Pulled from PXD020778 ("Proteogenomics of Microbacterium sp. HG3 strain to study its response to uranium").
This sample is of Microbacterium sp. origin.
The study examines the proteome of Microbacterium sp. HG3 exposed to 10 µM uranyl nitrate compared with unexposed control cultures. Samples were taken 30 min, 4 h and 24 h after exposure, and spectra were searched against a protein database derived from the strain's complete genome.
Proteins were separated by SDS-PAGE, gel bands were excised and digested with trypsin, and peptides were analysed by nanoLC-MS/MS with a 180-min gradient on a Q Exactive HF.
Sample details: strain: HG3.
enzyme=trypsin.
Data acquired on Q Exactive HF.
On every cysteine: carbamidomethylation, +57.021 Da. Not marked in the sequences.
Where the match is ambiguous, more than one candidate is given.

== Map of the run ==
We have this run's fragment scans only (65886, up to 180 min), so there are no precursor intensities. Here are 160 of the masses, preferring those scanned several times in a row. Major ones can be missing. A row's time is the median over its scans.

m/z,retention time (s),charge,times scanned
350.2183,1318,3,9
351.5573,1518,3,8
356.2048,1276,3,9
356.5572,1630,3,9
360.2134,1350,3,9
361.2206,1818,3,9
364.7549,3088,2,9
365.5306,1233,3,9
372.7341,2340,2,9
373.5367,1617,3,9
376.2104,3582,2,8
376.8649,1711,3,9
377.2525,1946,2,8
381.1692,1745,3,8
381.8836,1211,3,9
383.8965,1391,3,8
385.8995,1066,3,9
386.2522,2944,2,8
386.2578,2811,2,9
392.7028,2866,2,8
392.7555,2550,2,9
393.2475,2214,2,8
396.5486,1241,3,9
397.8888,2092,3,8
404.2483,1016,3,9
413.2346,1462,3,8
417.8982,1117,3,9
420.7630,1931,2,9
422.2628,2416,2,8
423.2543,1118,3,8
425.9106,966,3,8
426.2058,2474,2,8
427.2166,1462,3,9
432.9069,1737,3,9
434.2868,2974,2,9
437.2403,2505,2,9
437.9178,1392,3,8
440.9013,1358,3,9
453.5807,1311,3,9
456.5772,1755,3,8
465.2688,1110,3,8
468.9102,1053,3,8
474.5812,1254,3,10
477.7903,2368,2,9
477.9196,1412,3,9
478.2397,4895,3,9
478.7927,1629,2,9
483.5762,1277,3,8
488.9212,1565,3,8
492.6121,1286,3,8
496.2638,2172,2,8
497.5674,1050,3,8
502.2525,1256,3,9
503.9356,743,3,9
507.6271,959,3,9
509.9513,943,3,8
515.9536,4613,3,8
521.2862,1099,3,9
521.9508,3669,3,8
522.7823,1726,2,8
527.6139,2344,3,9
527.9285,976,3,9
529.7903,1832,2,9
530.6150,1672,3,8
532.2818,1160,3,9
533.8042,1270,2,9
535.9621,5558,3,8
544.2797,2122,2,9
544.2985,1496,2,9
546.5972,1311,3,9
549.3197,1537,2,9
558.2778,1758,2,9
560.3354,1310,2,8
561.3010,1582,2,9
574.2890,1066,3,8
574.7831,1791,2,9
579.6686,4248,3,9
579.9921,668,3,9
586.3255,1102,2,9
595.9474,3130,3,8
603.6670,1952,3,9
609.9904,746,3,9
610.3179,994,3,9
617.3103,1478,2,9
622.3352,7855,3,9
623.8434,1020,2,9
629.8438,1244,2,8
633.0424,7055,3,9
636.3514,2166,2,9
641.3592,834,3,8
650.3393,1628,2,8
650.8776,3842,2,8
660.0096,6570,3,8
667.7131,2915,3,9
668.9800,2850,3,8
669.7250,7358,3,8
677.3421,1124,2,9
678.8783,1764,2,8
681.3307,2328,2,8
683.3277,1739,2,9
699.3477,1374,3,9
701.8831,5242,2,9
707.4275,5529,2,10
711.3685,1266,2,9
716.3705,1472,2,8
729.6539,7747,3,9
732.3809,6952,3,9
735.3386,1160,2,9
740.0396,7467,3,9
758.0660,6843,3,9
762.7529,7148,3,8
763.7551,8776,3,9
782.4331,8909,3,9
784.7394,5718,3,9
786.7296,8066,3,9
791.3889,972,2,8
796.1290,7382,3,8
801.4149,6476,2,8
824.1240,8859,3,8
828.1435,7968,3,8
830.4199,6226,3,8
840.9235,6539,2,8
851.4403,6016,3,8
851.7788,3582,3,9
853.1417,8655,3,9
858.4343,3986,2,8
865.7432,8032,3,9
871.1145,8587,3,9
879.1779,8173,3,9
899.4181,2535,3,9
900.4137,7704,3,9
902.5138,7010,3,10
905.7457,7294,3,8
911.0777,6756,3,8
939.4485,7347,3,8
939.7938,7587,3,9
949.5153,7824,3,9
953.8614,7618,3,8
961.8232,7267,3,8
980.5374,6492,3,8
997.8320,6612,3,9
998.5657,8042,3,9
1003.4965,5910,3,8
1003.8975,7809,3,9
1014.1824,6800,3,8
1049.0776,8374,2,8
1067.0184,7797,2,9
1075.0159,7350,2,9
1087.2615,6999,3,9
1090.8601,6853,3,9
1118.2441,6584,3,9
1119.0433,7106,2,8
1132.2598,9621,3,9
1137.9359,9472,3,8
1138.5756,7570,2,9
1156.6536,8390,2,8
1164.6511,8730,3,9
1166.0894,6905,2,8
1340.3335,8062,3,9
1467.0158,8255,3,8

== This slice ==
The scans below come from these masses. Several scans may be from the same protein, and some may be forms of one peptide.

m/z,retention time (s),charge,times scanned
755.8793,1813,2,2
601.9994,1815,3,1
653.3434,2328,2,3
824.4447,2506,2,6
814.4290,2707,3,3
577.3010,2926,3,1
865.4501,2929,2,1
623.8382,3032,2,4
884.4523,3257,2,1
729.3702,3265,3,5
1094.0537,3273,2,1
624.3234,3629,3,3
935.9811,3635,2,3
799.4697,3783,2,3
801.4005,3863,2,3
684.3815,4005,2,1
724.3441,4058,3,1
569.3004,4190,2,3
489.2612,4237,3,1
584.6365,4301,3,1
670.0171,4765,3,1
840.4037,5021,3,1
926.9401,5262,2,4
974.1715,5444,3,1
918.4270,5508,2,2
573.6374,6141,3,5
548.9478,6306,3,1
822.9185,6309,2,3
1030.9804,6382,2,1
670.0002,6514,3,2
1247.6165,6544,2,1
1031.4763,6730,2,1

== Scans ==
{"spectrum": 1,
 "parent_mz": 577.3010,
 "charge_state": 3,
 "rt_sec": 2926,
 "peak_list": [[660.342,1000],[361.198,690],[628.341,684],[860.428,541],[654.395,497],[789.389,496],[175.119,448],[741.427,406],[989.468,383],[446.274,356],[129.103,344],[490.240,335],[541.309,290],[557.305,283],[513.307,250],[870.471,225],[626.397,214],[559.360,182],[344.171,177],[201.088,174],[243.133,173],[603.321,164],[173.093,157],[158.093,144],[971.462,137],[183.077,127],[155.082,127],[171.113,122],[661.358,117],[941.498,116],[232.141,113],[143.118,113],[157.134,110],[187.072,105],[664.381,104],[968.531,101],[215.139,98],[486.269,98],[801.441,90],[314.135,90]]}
Ranked matches:
1. KTGAQAAIEAEGLEWR, probability 0.99
From: Orotate phosphoribosyltransferase (pyrE, A0A4Y4BE23, Microbacterium maritypicum)
Peak labels: 143.118 int. GL-CO, 158.093 y_1-NH3, 171.113 int. GL, 173.093 int. EA-CO, 175.119 y_1, 183.077 int. EA-H2O, 187.072 int. EG, 201.088 int. EA, 215.139 int. IE-CO, 243.133 int. IE, 344.171 y_2-NH3, 361.198 y_2, 486.269 b_5, 490.240 y_3, 557.305 b_6, 603.321 y_4, 628.341 b_7, 660.342 y_5, 741.427 b_8, 789.389 y_6, 860.428 y_7, 870.471 b_9, 941.498 b_10, 971.462 y_8-H2O, 989.468 y_8
Probably co-isolated: LREAALPTDTTITIGR (3+, m/z 576.66): 232.141 y_2, 446.274 y_4, 541.309 b_5, 559.360 y_5, 654.395 b_6

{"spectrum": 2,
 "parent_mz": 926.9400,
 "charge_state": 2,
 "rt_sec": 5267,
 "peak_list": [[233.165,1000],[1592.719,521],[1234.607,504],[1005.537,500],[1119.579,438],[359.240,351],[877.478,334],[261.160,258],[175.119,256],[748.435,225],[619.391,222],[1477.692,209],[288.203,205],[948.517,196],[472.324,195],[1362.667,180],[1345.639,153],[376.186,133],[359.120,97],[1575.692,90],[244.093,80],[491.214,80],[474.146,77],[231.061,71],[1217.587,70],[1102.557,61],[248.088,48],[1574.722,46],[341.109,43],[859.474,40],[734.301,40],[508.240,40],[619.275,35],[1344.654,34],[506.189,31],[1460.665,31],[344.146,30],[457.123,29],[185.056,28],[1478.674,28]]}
Ranked matches:
1. FIDDQDNGAEEFLALR, probability 0.99
From: Ketol-acid reductoisomerase (ilvC, A0ACD4B1R5, Microbacterium maritypicum)
Peak labels: 175.119 y_1, 231.061 int. DD, 233.165 a_2, 244.093 int. DQ, 261.160 b_2, 288.203 y_2, 344.146 int. IDD, 359.120 int. DDQ, 359.240 y_3, 376.186 b_3, 472.324 y_4, 474.146 int. DDQD, 491.214 b_4, 619.275 b_5, 619.391 y_5, 734.301 b_6, 748.435 y_6, 859.474 y_7-H2O, 877.478 y_7, 948.517 y_8, 1005.537 y_9, 1102.557 y_10-NH3, 1119.579 y_10, 1217.587 y_11-NH3, 1234.607 y_11, 1344.654 y_12-H2O, 1345.639 y_12-NH3, 1362.667 y_12, 1460.665 y_13-NH3, 1477.692 y_13, 1574.722 y_14-H2O, 1575.692 y_14-NH3, 1592.719 y_14

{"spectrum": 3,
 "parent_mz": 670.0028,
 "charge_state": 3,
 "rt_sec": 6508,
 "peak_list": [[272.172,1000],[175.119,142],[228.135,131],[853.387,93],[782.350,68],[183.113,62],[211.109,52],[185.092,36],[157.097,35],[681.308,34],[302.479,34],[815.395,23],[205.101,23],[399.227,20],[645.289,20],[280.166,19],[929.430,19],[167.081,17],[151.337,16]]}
Ranked matches:
1. LNPSITMDGLLATMYDPR, probability 0.90
From: Chromosome partitioning ATPase (MLI01_30810, A0A4Y4B9E9, Microbacterium maritypicum)
Peak labels: 157.097 int. PS-CO, 167.081 int. PS-H2O, 175.119 y_1, 185.092 int. PS, 211.109 b_2-NH3, 228.135 b_2, 272.172 y_2, 399.227 int. PSIT, 645.289 int. PSITMD, 681.308 y_5, 782.350 y_6, 853.387 y_7, 929.430 b_9

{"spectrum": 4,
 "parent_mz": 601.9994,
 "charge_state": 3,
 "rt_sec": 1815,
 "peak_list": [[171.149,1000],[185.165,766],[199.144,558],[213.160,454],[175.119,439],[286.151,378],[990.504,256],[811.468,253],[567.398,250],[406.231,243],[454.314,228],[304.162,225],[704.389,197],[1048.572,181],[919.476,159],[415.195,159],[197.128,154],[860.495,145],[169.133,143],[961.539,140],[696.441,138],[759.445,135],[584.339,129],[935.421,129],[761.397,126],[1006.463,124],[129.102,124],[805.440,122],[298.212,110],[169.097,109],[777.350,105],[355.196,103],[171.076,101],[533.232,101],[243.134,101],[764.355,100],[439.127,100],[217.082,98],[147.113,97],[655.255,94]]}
Ranked matches: unidentified

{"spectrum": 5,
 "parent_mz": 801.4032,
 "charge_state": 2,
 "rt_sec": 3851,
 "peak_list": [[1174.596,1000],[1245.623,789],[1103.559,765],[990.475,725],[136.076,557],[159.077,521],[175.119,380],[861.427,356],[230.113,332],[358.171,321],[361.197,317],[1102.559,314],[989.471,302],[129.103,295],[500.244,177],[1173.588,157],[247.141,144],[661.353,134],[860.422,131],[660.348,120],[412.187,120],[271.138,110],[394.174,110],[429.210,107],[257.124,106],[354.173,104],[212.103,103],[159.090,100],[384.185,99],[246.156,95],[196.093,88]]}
Against scan 1, the neutral mass is about 128.09 Da lighter. Recurring here: scan 1's y_1, y_2, y_5, y_7 and y_8. Moved by the same mass: that scan's b_5 to 358.171 (b_4 here), b_6 to 429.210 (b_5 here), b_7 to 500.244 (b_6 here).
Ranked matches:
1. TGAQAAIEAEGLEWR, probability 0.99
From: Orotate phosphoribosyltransferase (pyrE, A0A4Y4BE23, Microbacterium maritypicum)
Peak labels: 159.077 b_2, 159.090 Imm-W, 175.119 y_1, 212.103 b_3-H2O, 230.113 b_3, 257.124 int. GAQ, 271.138 int. AQA, 358.171 b_4, 361.197 y_2, 412.187 b_5-NH3, 429.210 b_5, 500.244 b_6, 660.348 y_5, 860.422 y_7, 989.471 y_8, 1102.559 y_9, 1173.588 y_10

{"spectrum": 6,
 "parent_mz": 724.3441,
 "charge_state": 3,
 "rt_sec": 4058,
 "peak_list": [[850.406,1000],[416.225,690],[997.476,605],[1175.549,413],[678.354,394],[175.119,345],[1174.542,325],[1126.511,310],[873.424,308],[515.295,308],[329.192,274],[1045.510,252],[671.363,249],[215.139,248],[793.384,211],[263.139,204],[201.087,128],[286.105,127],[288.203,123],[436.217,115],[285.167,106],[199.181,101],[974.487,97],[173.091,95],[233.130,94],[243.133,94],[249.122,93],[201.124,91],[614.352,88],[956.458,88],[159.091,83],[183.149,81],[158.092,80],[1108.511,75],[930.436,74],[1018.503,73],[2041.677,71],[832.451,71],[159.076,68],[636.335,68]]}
Ranked matches:
1. QRWSISDTAEFGDYVSGPR, probability 0.99
From: Ketol-acid reductoisomerase (ilvC, A0ACD4B1R5, Microbacterium maritypicum)
Peak labels: 158.092 y_1-NH3, 159.091 Imm-W, 173.091 int. TA, 175.119 y_1, 201.087 int. AE, 201.124 int. SI, 263.139 int. YV, 285.167 b_2, 329.192 y_3, 416.225 y_4, 515.295 y_5, 671.363 b_5, 678.354 y_6, 793.384 y_7, 850.406 y_8, 873.424 b_7, 956.458 b_8-H2O, 997.476 y_9, 1045.510 b_9, 1108.511 y_10-H2O, 1126.511 y_10, 1174.542 b_10, 1175.549 b_10 M+1

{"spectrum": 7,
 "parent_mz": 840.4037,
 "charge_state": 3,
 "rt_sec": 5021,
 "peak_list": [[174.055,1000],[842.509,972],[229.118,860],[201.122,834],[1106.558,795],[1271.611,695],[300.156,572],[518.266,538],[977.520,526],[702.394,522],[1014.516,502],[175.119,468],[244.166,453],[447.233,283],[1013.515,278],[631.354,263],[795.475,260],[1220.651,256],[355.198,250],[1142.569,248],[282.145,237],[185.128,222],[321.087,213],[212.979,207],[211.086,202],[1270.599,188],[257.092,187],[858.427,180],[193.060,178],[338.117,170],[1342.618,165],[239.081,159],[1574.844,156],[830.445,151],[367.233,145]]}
Ranked matches: unidentified

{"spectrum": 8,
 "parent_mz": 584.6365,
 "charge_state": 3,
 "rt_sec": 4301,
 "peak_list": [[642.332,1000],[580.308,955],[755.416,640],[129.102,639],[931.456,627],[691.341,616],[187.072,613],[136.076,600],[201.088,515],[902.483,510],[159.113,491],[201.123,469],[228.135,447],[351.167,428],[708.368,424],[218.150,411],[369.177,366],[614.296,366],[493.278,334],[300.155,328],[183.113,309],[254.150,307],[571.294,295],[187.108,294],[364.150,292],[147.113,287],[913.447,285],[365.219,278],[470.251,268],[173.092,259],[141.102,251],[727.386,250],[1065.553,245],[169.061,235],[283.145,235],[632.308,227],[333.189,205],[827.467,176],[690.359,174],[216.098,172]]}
Ranked matches:
1. ESMKGVLADIQSGAFAK, probability 0.99
From: Ketol-acid reductoisomerase (ilvC, A0ACD4B1R5, Microbacterium maritypicum)
Peak labels: 129.102 y_1-H2O, 147.113 y_1, 183.113 y_3++, 201.123 y_2-NH3, 216.098 int. SGA, 218.150 y_2, 365.219 y_3, 493.278 y_5, 580.308 y_6, 614.296 b_6-H2O, 632.308 b_6, 690.359 y_7-H2O, 691.341 y_7-NH3, 708.368 y_7, 727.386 b_7-H2O, 913.447 b_9-H2O, 931.456 b_9
Probably co-isolated: EGLSVAEYFIATHGTR (3+, m/z 584.30): 187.072 b_2, 300.155 b_3, 333.189 y_3, 470.251 y_4, 571.294 y_5, 642.332 y_6, 755.416 y_7, 902.483 y_8, 1065.553 y_9

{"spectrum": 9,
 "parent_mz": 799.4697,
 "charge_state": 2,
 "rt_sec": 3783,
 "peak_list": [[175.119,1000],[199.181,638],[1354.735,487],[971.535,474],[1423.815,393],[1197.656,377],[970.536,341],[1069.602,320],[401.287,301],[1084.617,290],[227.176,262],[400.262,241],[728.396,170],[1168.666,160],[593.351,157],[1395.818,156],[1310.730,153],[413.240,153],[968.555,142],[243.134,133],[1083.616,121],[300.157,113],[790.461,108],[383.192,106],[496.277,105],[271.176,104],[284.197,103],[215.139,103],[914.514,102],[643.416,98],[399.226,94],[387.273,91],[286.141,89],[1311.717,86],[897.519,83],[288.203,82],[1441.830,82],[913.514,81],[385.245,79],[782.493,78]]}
Ranked matches:
1. IIGEVTADRLEILR, probability 0.99
From: Glutamine-hydrolyzing GMP synthase (guaA, A0ACD4B9A3, Microbacterium maritypicum)
Peak labels: 175.119 y_1, 199.181 a_2, 215.139 int. LE-CO, 227.176 b_2, 243.134 int. LE, 271.176 y_2-NH3, 284.197 b_3, 286.141 int. GEV, 288.203 y_2, 300.157 int. IGE, 385.245 a_4, 399.226 int. IGEV, 401.287 y_3, 413.240 b_4, 593.351 y_10++, 643.416 y_5, 782.493 y_6-NH3, 790.461 parent-H2O++, 897.519 y_7-NH3, 968.555 y_8-NH3, 1069.602 y_9-NH3, 1168.666 y_10-NH3, 1197.656 b_11, 1310.730 b_12, 1354.735 y_12-NH3, 1395.818 a_13, 1423.815 b_13

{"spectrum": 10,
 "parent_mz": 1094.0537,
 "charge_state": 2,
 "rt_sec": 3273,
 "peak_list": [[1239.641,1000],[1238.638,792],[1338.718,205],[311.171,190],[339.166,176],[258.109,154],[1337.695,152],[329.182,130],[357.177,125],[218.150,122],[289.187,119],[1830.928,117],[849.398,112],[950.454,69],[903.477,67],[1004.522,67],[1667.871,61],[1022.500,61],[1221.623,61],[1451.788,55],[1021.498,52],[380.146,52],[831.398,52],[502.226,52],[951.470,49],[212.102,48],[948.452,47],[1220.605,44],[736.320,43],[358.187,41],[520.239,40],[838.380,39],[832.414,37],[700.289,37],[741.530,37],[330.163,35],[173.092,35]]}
Ranked matches:
1. EAGVYSEIVPHTASAQEIASK, probability 0.55
2. EAGVYSEIVPHTATAEEIAAK selected as M+1, probability 0.35
From: a variant or close relative of Glutamine-hydrolyzing GMP synthase (guaA, A0ACD4B9A3, Microbacterium maritypicum), if the peptide is right
Peak labels under the best match: 173.092 a_2, 258.109 b_3, 329.182 a_4, 339.166 b_4-H2O, 357.177 b_4, 380.146 int. YSE, 502.226 b_5-H2O, 520.239 b_5, 736.320 b_7, 831.398 b_8-H2O, 849.398 b_8, 948.452 b_9, 1221.623 y_12-H2O, 1239.641 y_12, 1338.718 y_13, 1451.788 y_14, 1667.871 y_16, 1830.928 y_17

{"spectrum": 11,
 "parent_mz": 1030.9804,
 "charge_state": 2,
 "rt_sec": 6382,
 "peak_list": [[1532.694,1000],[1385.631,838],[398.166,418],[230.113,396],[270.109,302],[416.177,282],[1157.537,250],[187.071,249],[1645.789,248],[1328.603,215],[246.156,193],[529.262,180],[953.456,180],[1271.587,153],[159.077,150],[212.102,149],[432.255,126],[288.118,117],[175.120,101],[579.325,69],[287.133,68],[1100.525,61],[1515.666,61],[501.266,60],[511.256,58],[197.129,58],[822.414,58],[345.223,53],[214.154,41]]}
Ranked matches:
1. DATQIFGGNGFMNEFSVAR, probability 0.99
Peak labels: 159.077 a_2, 175.120 y_1, 187.071 b_2, 212.102 int. TQ-H2O, 230.113 int. TQ, 246.156 y_2, 270.109 b_3-H2O, 288.118 b_3, 345.223 y_3, 398.166 b_4-H2O, 416.177 b_4, 432.255 y_4, 501.266 a_5, 511.256 b_5-H2O, 529.262 b_5, 579.325 y_5, 822.414 y_7, 953.456 y_8, 1100.525 y_9, 1157.537 y_10, 1271.587 y_11, 1328.603 y_12, 1385.631 y_13, 1515.666 y_14-NH3, 1532.694 y_14, 1645.789 y_15

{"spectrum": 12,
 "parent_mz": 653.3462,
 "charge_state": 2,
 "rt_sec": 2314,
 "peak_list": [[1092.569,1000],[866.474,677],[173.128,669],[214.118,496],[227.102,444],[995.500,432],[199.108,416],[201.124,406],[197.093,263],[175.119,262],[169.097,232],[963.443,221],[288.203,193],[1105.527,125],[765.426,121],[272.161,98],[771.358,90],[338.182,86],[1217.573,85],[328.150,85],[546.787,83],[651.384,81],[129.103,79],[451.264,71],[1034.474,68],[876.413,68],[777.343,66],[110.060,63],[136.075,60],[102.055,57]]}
Ranked matches:
1. VNPETNSLLYR, probability 0.99
From: Citrate synthase (F6W70_01640, A0AAD3ZYN8, Microbacterium maritypicum)
Peak labels: 102.055 Imm-E, 136.075 Imm-Y, 173.128 int. SL-CO, 175.119 y_1, 197.093 b_2-NH3, 199.108 int. PE-CO, 201.124 int. SL, 214.118 b_2, 227.102 int. PE, 328.150 int. PET, 338.182 y_2, 451.264 y_3, 546.787 y_9++, 651.384 y_5, 765.426 y_6, 866.474 y_7, 1092.569 y_9

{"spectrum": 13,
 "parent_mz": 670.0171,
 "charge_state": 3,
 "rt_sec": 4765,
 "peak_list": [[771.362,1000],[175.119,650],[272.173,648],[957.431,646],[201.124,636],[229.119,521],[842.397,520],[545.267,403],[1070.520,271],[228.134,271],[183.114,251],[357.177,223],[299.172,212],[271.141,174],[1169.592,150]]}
Ranked matches:
1. GAVAAGLDAIVIDAPEGSEPR, probability 0.99
Peak labels: 175.119 y_1, 201.124 int. LD-CO, 228.134 b_3, 229.119 int. LD, 272.173 y_2, 299.172 b_4, 357.177 int. AGLD, 545.267 y_5, 771.362 y_7, 842.397 y_8, 957.431 y_9, 1070.520 y_10, 1169.592 y_11

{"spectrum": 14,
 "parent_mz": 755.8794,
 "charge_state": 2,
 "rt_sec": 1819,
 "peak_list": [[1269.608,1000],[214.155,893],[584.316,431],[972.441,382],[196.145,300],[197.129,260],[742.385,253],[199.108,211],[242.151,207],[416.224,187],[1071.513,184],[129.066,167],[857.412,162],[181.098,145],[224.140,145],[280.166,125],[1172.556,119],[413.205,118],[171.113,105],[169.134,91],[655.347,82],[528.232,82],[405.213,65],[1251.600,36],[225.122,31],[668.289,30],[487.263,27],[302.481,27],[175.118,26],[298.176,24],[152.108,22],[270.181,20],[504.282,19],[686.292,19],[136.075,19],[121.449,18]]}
Ranked matches:
1. QIPTVDDSAPAPGSR, probability 0.99
Peak labels: 171.113 int. PT-CO, 175.118 y_1, 181.098 int. PT-H2O, 199.108 int. PT, 214.155 a_2, 224.140 b_2-H2O, 225.122 b_2-NH3, 242.151 b_2, 280.166 int. PTV-H2O, 298.176 int. PTV, 413.205 int. PTVD, 416.224 y_4, 487.263 y_5, 528.232 int. PTVDD, 584.316 y_6, 655.347 y_7, 742.385 y_8, 857.412 y_9, 972.441 y_10, 1071.513 y_11, 1172.556 y_12, 1251.600 y_13-H2O, 1269.608 y_13

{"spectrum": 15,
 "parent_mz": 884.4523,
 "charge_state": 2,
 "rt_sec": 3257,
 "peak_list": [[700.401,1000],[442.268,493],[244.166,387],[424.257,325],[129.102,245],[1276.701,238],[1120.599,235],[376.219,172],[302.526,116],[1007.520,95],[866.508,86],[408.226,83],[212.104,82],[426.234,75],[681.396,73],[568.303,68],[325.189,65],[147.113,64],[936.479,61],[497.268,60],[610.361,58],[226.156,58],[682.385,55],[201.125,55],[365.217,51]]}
Ranked matches:
1. ESM[Oxidation]KGVLADIQSGAFAK, probability 0.90
From: Ketol-acid reductoisomerase (ilvC, A0ACD4B1R5, Microbacterium maritypicum)
Peak labels: 129.102 y_1-H2O, 147.113 y_1, 201.125 y_2-NH3, 365.217 y_3, 936.479 y_9, 1007.520 y_10, 1120.599 y_11, 1276.701 y_13

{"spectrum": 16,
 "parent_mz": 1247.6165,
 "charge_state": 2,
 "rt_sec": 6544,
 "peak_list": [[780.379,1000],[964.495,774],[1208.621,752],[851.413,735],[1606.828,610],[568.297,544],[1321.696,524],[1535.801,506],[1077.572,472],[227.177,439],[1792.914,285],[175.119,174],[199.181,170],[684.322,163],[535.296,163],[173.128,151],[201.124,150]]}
Ranked matches:
1. TVAEATEWADVIMILAPDQHQR, probability 0.90
From: Ketol-acid reductoisomerase (ilvC, A0ACD4B1R5, Microbacterium maritypicum)
Peak labels: 173.128 a_2, 175.119 y_1, 199.181 int. IL-CO, 201.124 b_2, 227.177 int. IL, 568.297 y_4, 684.322 b_7-H2O, 780.379 y_6, 851.413 y_7, 964.495 y_8, 1077.572 y_9, 1208.621 y_10, 1321.696 y_11, 1535.801 y_13, 1606.828 y_14, 1792.914 y_15

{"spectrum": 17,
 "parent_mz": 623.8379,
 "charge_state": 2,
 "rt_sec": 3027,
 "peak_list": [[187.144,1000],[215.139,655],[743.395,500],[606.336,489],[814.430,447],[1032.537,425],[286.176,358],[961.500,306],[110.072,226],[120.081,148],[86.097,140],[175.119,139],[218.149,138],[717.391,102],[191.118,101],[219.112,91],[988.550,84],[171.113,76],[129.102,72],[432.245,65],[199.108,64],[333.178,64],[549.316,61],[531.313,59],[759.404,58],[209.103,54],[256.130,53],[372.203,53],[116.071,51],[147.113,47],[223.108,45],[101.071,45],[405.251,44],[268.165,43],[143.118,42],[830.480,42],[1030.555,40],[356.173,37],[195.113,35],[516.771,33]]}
Ranked matches:
1. TLAFAHGFNIR, probability 0.99
From: Ketol-acid reductoisomerase (ilvC, A0ACD4B1R5, Microbacterium maritypicum)
Peak labels: 86.097 Imm-L/I, 110.072 Imm-H, 120.081 Imm-F, 175.119 y_1, 187.144 a_2, 191.118 int. AF-CO, 209.103 int. AH, 215.139 b_2, 219.112 int. AF, 268.165 b_3-H2O, 286.176 b_3, 356.173 int. FAH, 372.203 y_6++, 516.771 y_9++, 549.316 y_4, 606.336 y_5, 743.395 y_6, 814.430 y_7, 961.500 y_8, 1032.537 y_9

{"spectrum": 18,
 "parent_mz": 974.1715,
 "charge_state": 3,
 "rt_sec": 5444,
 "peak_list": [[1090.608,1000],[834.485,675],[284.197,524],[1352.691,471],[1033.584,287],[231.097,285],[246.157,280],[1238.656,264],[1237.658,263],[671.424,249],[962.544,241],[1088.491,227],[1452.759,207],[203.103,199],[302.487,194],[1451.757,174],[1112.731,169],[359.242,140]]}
Ranked matches:
1. TEQSETQQRPALVVDFGAQYAQLIAR selected as M+1, probability 0.85
2. TEQTETSQRPVLVVDFGAQYAQLIAR, probability 0.05
From: Glutamine-hydrolyzing GMP synthase (guaA, A0ACD4B9A3, Microbacterium maritypicum)
Peak labels under the best match: 203.103 a_2, 231.097 b_2, 246.157 y_2, 284.197 int. ALV, 359.242 y_3, 671.424 y_6, 834.485 y_7, 962.544 y_8, 1033.584 y_9, 1088.491 b_9, 1090.608 y_10, 1237.658 y_11, 1238.656 y_11 M+1, 1352.691 y_12, 1451.757 y_13, 1452.759 y_13 M+1

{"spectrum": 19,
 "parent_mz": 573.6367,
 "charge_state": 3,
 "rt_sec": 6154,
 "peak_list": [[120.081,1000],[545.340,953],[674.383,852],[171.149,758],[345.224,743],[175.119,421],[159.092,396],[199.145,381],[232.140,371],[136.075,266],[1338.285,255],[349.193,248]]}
Ranked matches:
1. VVEAFGDDVLETVIGR, probability 0.90
From: Chromosome partitioning ATPase (MLI01_30810, A0A4Y4B9E9, Microbacterium maritypicum)
Peak labels: 120.081 Imm-F, 171.149 a_2, 175.119 y_1, 199.145 b_2, 232.140 y_2, 345.224 y_3, 545.340 y_5, 674.383 y_6

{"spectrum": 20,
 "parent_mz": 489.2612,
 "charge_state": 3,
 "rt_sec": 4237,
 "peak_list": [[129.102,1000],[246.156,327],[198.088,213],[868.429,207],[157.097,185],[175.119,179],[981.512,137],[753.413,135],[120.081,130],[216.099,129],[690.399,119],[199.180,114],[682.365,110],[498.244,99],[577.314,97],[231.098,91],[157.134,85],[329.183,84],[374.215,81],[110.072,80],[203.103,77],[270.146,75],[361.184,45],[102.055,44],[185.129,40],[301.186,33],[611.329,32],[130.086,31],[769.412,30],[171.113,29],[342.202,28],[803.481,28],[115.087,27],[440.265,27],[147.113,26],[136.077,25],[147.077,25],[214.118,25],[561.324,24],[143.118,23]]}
Ranked matches:
1. GVGSALLDAALHDAR, probability 0.90
Peak labels: 110.072 Imm-H, 129.102 a_2, 157.097 b_2, 157.134 int. AL-CO, 175.119 y_1, 185.129 int. AL, 198.088 int. GSA-H2O, 214.118 b_3, 216.099 int. GSA, 246.156 y_2, 329.183 int. GSAL, 342.202 int. LLD, 361.184 y_3, 498.244 y_4, 611.329 y_5, 682.365 y_6, 868.429 y_8, 981.512 y_9

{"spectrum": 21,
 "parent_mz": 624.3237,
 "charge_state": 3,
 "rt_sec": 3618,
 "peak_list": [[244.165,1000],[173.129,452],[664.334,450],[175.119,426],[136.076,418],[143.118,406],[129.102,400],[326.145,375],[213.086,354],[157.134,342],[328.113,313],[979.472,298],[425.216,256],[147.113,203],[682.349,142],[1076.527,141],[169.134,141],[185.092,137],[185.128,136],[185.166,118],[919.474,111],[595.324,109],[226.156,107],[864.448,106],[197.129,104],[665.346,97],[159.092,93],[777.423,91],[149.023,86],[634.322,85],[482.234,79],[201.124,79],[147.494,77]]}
Ranked matches:
1. STHVGLSLPDDSAYALPK, probability 0.99
Peak labels: 129.102 y_1-H2O, 136.076 Imm-Y, 147.113 y_1, 157.134 int. AL-CO, 173.129 int. LS-CO, 185.092 int. PD-CO, 185.128 int. AL, 201.124 int. LS, 213.086 int. PD, 226.156 y_2-H2O, 244.165 y_2, 326.145 b_3, 328.113 int. PDD, 425.216 b_4, 482.234 b_5, 595.324 b_6, 664.334 b_7-H2O, 682.349 b_7, 777.423 b_8-H2O, 864.448 y_8, 979.472 y_9, 1076.527 y_10

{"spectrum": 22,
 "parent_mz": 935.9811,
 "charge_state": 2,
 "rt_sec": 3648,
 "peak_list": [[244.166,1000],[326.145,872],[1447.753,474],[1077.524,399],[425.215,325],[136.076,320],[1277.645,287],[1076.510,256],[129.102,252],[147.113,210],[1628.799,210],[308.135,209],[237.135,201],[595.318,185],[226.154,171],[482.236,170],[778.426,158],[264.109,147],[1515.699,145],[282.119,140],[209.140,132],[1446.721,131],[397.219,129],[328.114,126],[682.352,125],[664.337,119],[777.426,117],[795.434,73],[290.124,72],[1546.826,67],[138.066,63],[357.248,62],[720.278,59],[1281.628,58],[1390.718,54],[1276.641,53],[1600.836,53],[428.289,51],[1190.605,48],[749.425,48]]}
The same neutral mass as scan 21, at another charge. Shared peaks include that scan's b_3, b_4, b_5, b_6, b_7, y_1 and y_2.
Ranked matches:
1. STHVGLSLPDDSAYALPK, probability 0.99
Peak labels: 129.102 y_1-H2O, 136.076 Imm-Y, 147.113 y_1, 209.140 int. HV-CO, 226.154 y_2-H2O, 237.135 int. HV, 244.166 y_2, 308.135 b_3-H2O, 326.145 b_3, 328.114 int. PDD, 357.248 y_3, 397.219 a_4, 425.215 b_4, 428.289 y_4, 482.236 b_5, 595.318 b_6, 664.337 b_7-H2O, 682.352 b_7, 749.425 y_7, 777.426 b_8-H2O, 795.434 b_8, 1276.641 y_12

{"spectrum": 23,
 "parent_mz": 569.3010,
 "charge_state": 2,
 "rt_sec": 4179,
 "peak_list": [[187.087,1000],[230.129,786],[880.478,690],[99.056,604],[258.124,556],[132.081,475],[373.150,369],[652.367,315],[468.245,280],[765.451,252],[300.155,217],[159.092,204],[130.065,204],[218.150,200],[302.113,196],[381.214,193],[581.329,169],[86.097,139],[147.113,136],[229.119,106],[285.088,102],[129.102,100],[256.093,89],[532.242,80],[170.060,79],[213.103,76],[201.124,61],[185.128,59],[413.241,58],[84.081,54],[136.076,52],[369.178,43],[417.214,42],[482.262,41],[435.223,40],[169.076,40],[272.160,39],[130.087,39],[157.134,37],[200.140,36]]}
Ranked matches:
1. AWDLALSYAK, probability 0.99
From: Ketol-acid reductoisomerase (ilvC, A0ACD4B1R5, Microbacterium maritypicum)
Peak labels: 84.081 Imm-K-NH3, 86.097 Imm-L/I, 129.102 y_1-H2O, 130.087 y_1-NH3, 136.076 Imm-Y, 147.113 y_1, 157.134 int. LA-CO, 159.092 Imm-W, 185.128 int. LA, 200.140 y_2-H2O, 201.124 y_2-NH3, 218.150 y_2, 229.119 int. DL, 230.129 a_2, 258.124 b_2, 272.160 int. ALS, 300.155 int. DLA, 302.113 int. WD, 373.150 b_3, 381.214 y_3, 413.241 int. DLAL, 435.223 int. ALSY, 468.245 y_4, 581.329 y_5, 652.367 y_6, 765.451 y_7, 880.478 y_8

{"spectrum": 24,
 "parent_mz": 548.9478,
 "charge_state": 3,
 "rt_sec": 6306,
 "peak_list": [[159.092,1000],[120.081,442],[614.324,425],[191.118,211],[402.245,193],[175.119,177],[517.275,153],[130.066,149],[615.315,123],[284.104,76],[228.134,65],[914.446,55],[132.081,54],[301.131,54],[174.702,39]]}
Ranked matches:
1. AFWNLVNWPDVQR, probability 0.90
Peak labels: 120.081 Imm-F, 159.092 Imm-W, 175.119 y_1, 191.118 a_2, 228.134 int. NL, 301.131 int. WN, 402.245 y_3, 517.275 y_4, 614.324 y_5, 914.446 y_7

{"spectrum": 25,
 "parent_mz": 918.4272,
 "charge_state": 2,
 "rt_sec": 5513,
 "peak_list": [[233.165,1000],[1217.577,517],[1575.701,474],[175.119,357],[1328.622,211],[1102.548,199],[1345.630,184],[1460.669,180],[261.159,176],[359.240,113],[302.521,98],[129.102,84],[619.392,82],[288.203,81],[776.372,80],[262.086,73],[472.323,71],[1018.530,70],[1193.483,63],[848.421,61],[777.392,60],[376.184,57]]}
Relative to scan 2, the neutral mass is about 17.03 Da lighter. Shared peaks include scan 2's b_2, b_3, y_1, y_2, y_3, y_4 and y_5. Moved by the same mass: scan 2's y_10 to 1102.548, y_11 to 1217.577, y_12 to 1345.630, y_13 to 1460.669, y_14 to 1575.701.
Ranked matches:
1. FIDDQDN[Ammonia-loss]GAEEFLALR, probability 0.70
2. anything else, probability 0.30
From: Ketol-acid reductoisomerase (ilvC, A0ACD4B1R5, Microbacterium maritypicum), if the peptide is right
Peak labels: 175.119 y_1, 233.165 a_2, 261.159 b_2, 288.203 y_2, 359.240 y_3, 376.184 b_3, 472.323 y_4, 619.392 y_5, 1102.548 y_10, 1217.577 y_11, 1328.622 y_12-NH3, 1345.630 y_12, 1460.669 y_13, 1575.701 y_14

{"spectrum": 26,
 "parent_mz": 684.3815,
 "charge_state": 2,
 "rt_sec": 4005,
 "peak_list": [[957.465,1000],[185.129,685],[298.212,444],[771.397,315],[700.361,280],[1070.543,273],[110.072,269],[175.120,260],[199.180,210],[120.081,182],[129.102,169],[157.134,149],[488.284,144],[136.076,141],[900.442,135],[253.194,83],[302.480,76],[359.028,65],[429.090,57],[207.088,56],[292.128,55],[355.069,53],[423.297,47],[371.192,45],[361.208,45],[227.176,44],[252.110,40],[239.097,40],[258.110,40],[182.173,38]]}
Ranked matches:
1. LALIGEAPDIAER, probability 0.99
Peak labels: 157.134 a_2, 175.120 y_1, 185.129 b_2, 199.180 int. LI-CO, 227.176 int. LI, 258.110 int. GEA, 298.212 b_3, 371.192 int. IGEA, 488.284 y_4, 700.361 y_6, 771.397 y_7, 900.442 y_8, 957.465 y_9, 1070.543 y_10

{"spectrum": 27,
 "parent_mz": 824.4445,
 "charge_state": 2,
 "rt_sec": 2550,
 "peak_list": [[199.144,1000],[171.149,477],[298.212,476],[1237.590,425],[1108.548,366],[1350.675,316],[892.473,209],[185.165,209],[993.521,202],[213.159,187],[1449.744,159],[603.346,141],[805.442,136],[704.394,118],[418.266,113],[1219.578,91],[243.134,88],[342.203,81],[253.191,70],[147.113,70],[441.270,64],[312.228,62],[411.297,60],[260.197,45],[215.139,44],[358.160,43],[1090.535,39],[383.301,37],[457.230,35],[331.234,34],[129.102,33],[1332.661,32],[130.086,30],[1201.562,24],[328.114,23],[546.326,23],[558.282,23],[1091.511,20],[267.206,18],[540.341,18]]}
Ranked matches:
1. VVVLEDTSTTGQSALK, probability 0.99
From: Orotate phosphoribosyltransferase (pyrE, A0A4Y4BE23, Microbacterium maritypicum)
Peak labels: 129.102 y_1-H2O, 130.086 y_1-NH3, 147.113 y_1, 171.149 a_2, 185.165 int. VL-CO, 199.144 b_2, 213.159 int. VL, 215.139 int. LE-CO, 243.134 int. LE, 260.197 y_2, 298.212 b_3, 312.228 int. VVL, 331.234 y_3, 342.203 int. VLE, 358.160 int. LED, 383.301 a_4, 411.297 b_4, 418.266 y_4, 441.270 int. VVLE, 457.230 int. VLED, 540.341 b_5, 546.326 y_5, 603.346 y_6, 704.394 y_7, 805.442 y_8, 892.473 y_9, 993.521 y_10, 1090.535 y_11-H2O, 1108.548 y_11, 1219.578 y_12-H2O, 1237.590 y_12, 1332.661 y_13-H2O, 1350.675 y_13, 1449.744 y_14

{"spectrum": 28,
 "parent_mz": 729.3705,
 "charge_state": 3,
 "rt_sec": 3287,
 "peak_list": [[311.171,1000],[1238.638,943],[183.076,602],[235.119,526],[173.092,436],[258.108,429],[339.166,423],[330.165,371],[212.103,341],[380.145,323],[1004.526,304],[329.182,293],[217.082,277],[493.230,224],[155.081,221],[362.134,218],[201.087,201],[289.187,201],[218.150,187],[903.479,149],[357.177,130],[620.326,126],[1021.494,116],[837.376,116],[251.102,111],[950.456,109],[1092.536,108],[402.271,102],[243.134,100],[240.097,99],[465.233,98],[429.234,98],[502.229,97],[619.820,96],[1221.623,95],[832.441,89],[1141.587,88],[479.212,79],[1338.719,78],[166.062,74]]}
Ranked matches:
1. EAGVYSEIVPHTATAEEIAAK, probability 0.99
From: Glutamine-hydrolyzing GMP synthase (guaA, A0ACD4B9A3, Microbacterium maritypicum)
Peak labels: 173.092 a_2, 183.076 b_2-H2O, 201.087 b_2, 217.082 int. SE, 218.150 y_2, 235.119 int. PH, 240.097 b_3-H2O, 243.134 int. EI, 251.102 int. YS, 258.108 b_3, 289.187 y_3, 329.182 a_4, 330.165 int. SEI, 339.166 b_4-H2O, 357.177 b_4, 362.134 int. YSE-H2O, 380.145 int. YSE, 402.271 y_4, 429.234 int. SEIV, 479.212 int. VYSE, 493.230 int. YSEI, 502.229 b_5-H2O, 619.820 y_12++, 620.326 y_12++ M+1, 832.441 y_8, 903.479 y_9, 1004.526 y_10, 1141.587 y_11, 1238.638 y_12

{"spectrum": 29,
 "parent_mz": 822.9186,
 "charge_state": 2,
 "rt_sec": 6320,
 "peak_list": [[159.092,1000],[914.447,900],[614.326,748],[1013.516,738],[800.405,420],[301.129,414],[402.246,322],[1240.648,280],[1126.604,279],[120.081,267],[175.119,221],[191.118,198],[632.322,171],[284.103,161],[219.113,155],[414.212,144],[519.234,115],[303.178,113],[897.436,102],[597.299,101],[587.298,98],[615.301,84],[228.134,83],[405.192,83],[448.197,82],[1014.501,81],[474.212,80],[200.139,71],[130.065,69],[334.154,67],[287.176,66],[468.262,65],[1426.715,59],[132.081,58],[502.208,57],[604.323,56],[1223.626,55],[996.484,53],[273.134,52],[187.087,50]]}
Same neutral mass as scan 24, in a different charge state and at about the same time. Recurring here: scan 24's y_1, y_3, y_5 and y_7.
Ranked matches:
1. AFWNLVNWPDVQR, probability 0.99
Peak labels: 120.081 Imm-F, 159.092 Imm-W, 175.119 y_1, 191.118 a_2, 200.139 int. NL-CO, 219.113 b_2, 228.134 int. NL, 273.134 int. WN-CO, 301.129 int. WN, 303.178 y_2, 334.154 int. FW, 402.246 y_3, 405.192 b_3, 414.212 int. WNL, 448.197 int. FWN, 502.208 b_4-NH3, 519.234 b_4, 597.299 y_5-NH3, 604.323 a_5, 614.326 y_5, 632.322 b_5, 800.405 y_6, 914.447 y_7, 996.484 y_8-NH3, 1013.516 y_8, 1126.604 y_9, 1223.626 y_10-NH3, 1240.648 y_10, 1426.715 y_11

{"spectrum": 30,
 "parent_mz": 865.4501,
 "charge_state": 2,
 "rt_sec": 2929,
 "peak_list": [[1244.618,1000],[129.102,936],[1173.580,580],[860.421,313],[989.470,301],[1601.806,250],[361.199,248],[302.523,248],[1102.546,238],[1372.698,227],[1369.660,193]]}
The same neutral mass as scan 1, in a different charge state and at about the same time. Recurring here: scan 1's y_2, y_7 and y_8.
Ranked matches:
1. KTGAQAAIEAEGLEWR, probability 0.99
From: Orotate phosphoribosyltransferase (pyrE, A0A4Y4BE23, Microbacterium maritypicum)
Peak labels: 361.199 y_2, 860.421 y_7, 989.470 y_8, 1102.546 y_9, 1173.580 y_10, 1244.618 y_11, 1372.698 y_12, 1601.806 y_15

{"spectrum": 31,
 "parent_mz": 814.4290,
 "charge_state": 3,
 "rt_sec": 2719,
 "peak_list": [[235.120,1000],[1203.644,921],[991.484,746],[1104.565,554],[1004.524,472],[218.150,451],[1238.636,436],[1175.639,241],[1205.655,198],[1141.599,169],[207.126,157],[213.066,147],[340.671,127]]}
Compared with scan 28, this peptide measures about 255.18 Da heavier. Shared peaks include scan 28's y_2, y_10 and y_12.
Ranked matches:
1. VREAGVYSEIVPHTATAEEIAAK, probability 0.90
From: Glutamine-hydrolyzing GMP synthase (guaA, A0ACD4B9A3, Microbacterium maritypicum)
Peak labels: 207.126 int. PH-CO, 218.150 y_2, 235.120 int. PH, 991.484 b_9, 1004.524 y_10, 1104.565 b_10, 1175.639 a_11, 1203.644 b_11, 1238.636 y_12

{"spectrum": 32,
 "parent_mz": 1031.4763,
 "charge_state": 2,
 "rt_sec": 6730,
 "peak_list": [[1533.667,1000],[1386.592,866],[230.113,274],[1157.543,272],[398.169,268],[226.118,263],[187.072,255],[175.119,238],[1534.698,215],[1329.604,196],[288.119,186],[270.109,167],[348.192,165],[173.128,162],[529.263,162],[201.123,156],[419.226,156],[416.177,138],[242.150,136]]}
Against scan 11, the neutral mass is about 0.99 Da heavier. Shared peaks include that scan's b_2, b_3, b_4, b_5, y_1 and y_10. Moved by the same mass: that scan's y_12 to 1329.604, y_14 to 1533.667.
Ranked matches:
1. DATQIFGGN[Deamidated]GFMNEFSVAR, probability 0.85
2. anything else, probability 0.15
Peak labels: 175.119 y_1, 187.072 b_2, 230.113 int. TQ, 242.150 int. QI, 270.109 b_3-H2O, 288.119 b_3, 398.169 b_4-H2O, 416.177 b_4, 529.263 b_5, 1157.543 y_10, 1329.604 y_12, 1386.592 y_13, 1533.667 y_14

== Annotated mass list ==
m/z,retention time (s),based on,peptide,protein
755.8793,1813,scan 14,QIPTVDDSAPAPGSR,-
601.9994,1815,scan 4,unknown,-
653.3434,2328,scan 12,VNPETNSLLYR,Citrate synthase (A0AAD3ZYN8)
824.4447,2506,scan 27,VVVLEDTSTTGQSALK,pyrE
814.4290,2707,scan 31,VREAGVYSEIVPHTATAEEIAAK,guaA
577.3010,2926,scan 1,KTGAQAAIEAEGLEWR,pyrE
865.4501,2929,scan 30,KTGAQAAIEAEGLEWR,pyrE
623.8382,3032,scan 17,TLAFAHGFNIR,ilvC
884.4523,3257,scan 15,ESM[Oxidation]KGVLADIQSGAFAK,ilvC
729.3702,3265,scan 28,EAGVYSEIVPHTATAEEIAAK,guaA
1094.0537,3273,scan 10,EAGVYSEIVPHTASAQEIASK (uncertain),"a variant or close relative of guaA, if the peptide is right"
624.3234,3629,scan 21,STHVGLSLPDDSAYALPK,-
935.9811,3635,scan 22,STHVGLSLPDDSAYALPK,-
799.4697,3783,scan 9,IIGEVTADRLEILR,guaA
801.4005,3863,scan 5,TGAQAAIEAEGLEWR,pyrE
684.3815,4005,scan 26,LALIGEAPDIAER,-
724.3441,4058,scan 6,QRWSISDTAEFGDYVSGPR,ilvC
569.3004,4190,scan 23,AWDLALSYAK,ilvC
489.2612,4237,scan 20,GVGSALLDAALHDAR,-
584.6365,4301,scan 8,ESMKGVLADIQSGAFAK,ilvC
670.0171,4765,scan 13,GAVAAGLDAIVIDAPEGSEPR,-
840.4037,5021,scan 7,unknown,-
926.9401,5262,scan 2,FIDDQDNGAEEFLALR,ilvC
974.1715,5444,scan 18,TEQSETQQRPALVVDFGAQYAQLIAR selected as M+1,guaA
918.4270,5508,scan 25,FIDDQDN[Ammonia-loss]GAEEFLALR (uncertain),"ilvC, if the peptide is right"
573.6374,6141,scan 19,VVEAFGDDVLETVIGR,Chromosome partitioning ATPase (A0A4Y4B9E9)
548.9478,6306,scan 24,AFWNLVNWPDVQR,-
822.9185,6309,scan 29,AFWNLVNWPDVQR,-
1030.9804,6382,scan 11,DATQIFGGNGFMNEFSVAR,-
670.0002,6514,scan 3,LNPSITMDGLLATMYDPR,Chromosome partitioning ATPase (A0A4Y4B9E9)
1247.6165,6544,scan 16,TVAEATEWADVIMILAPDQHQR,ilvC
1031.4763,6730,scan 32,DATQIFGGN[Deamidated]GFMNEFSVAR,-

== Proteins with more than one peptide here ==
- Scans 1, 5, 27 and 30: 3 peptides of Orotate phosphoribosyltransferase (pyrE, A0A4Y4BE23, Microbacterium maritypicum). These scans cover residues 154-169 and 191-206 of its 219 residues.
- Scans 2, 6, 8, 15, 16, 17 and 23: 6 peptides of Ketol-acid reductoisomerase (ilvC, A0ACD4B1R5, Microbacterium maritypicum). These scans cover residues 67-88, 104-114, 162-171, 248-266, 274-290 and 292-307 of its 342 residues. Scan 25 may belong here too.
- Scans 3 and 19: 2 peptides of Chromosome partitioning ATPase (MLI01_30810, A0A4Y4B9E9, Microbacterium maritypicum). These scans cover residues 212-229 and 240-255 of its 296 residues.
- Scans 9, 18, 28 and 31: 4 peptides of Glutamine-hydrolyzing GMP synthase (guaA, A0ACD4B9A3, Microbacterium maritypicum). These scans cover residues 2-27, 29-51 and 414-427 of its 528 residues. Scan 10 may belong here too.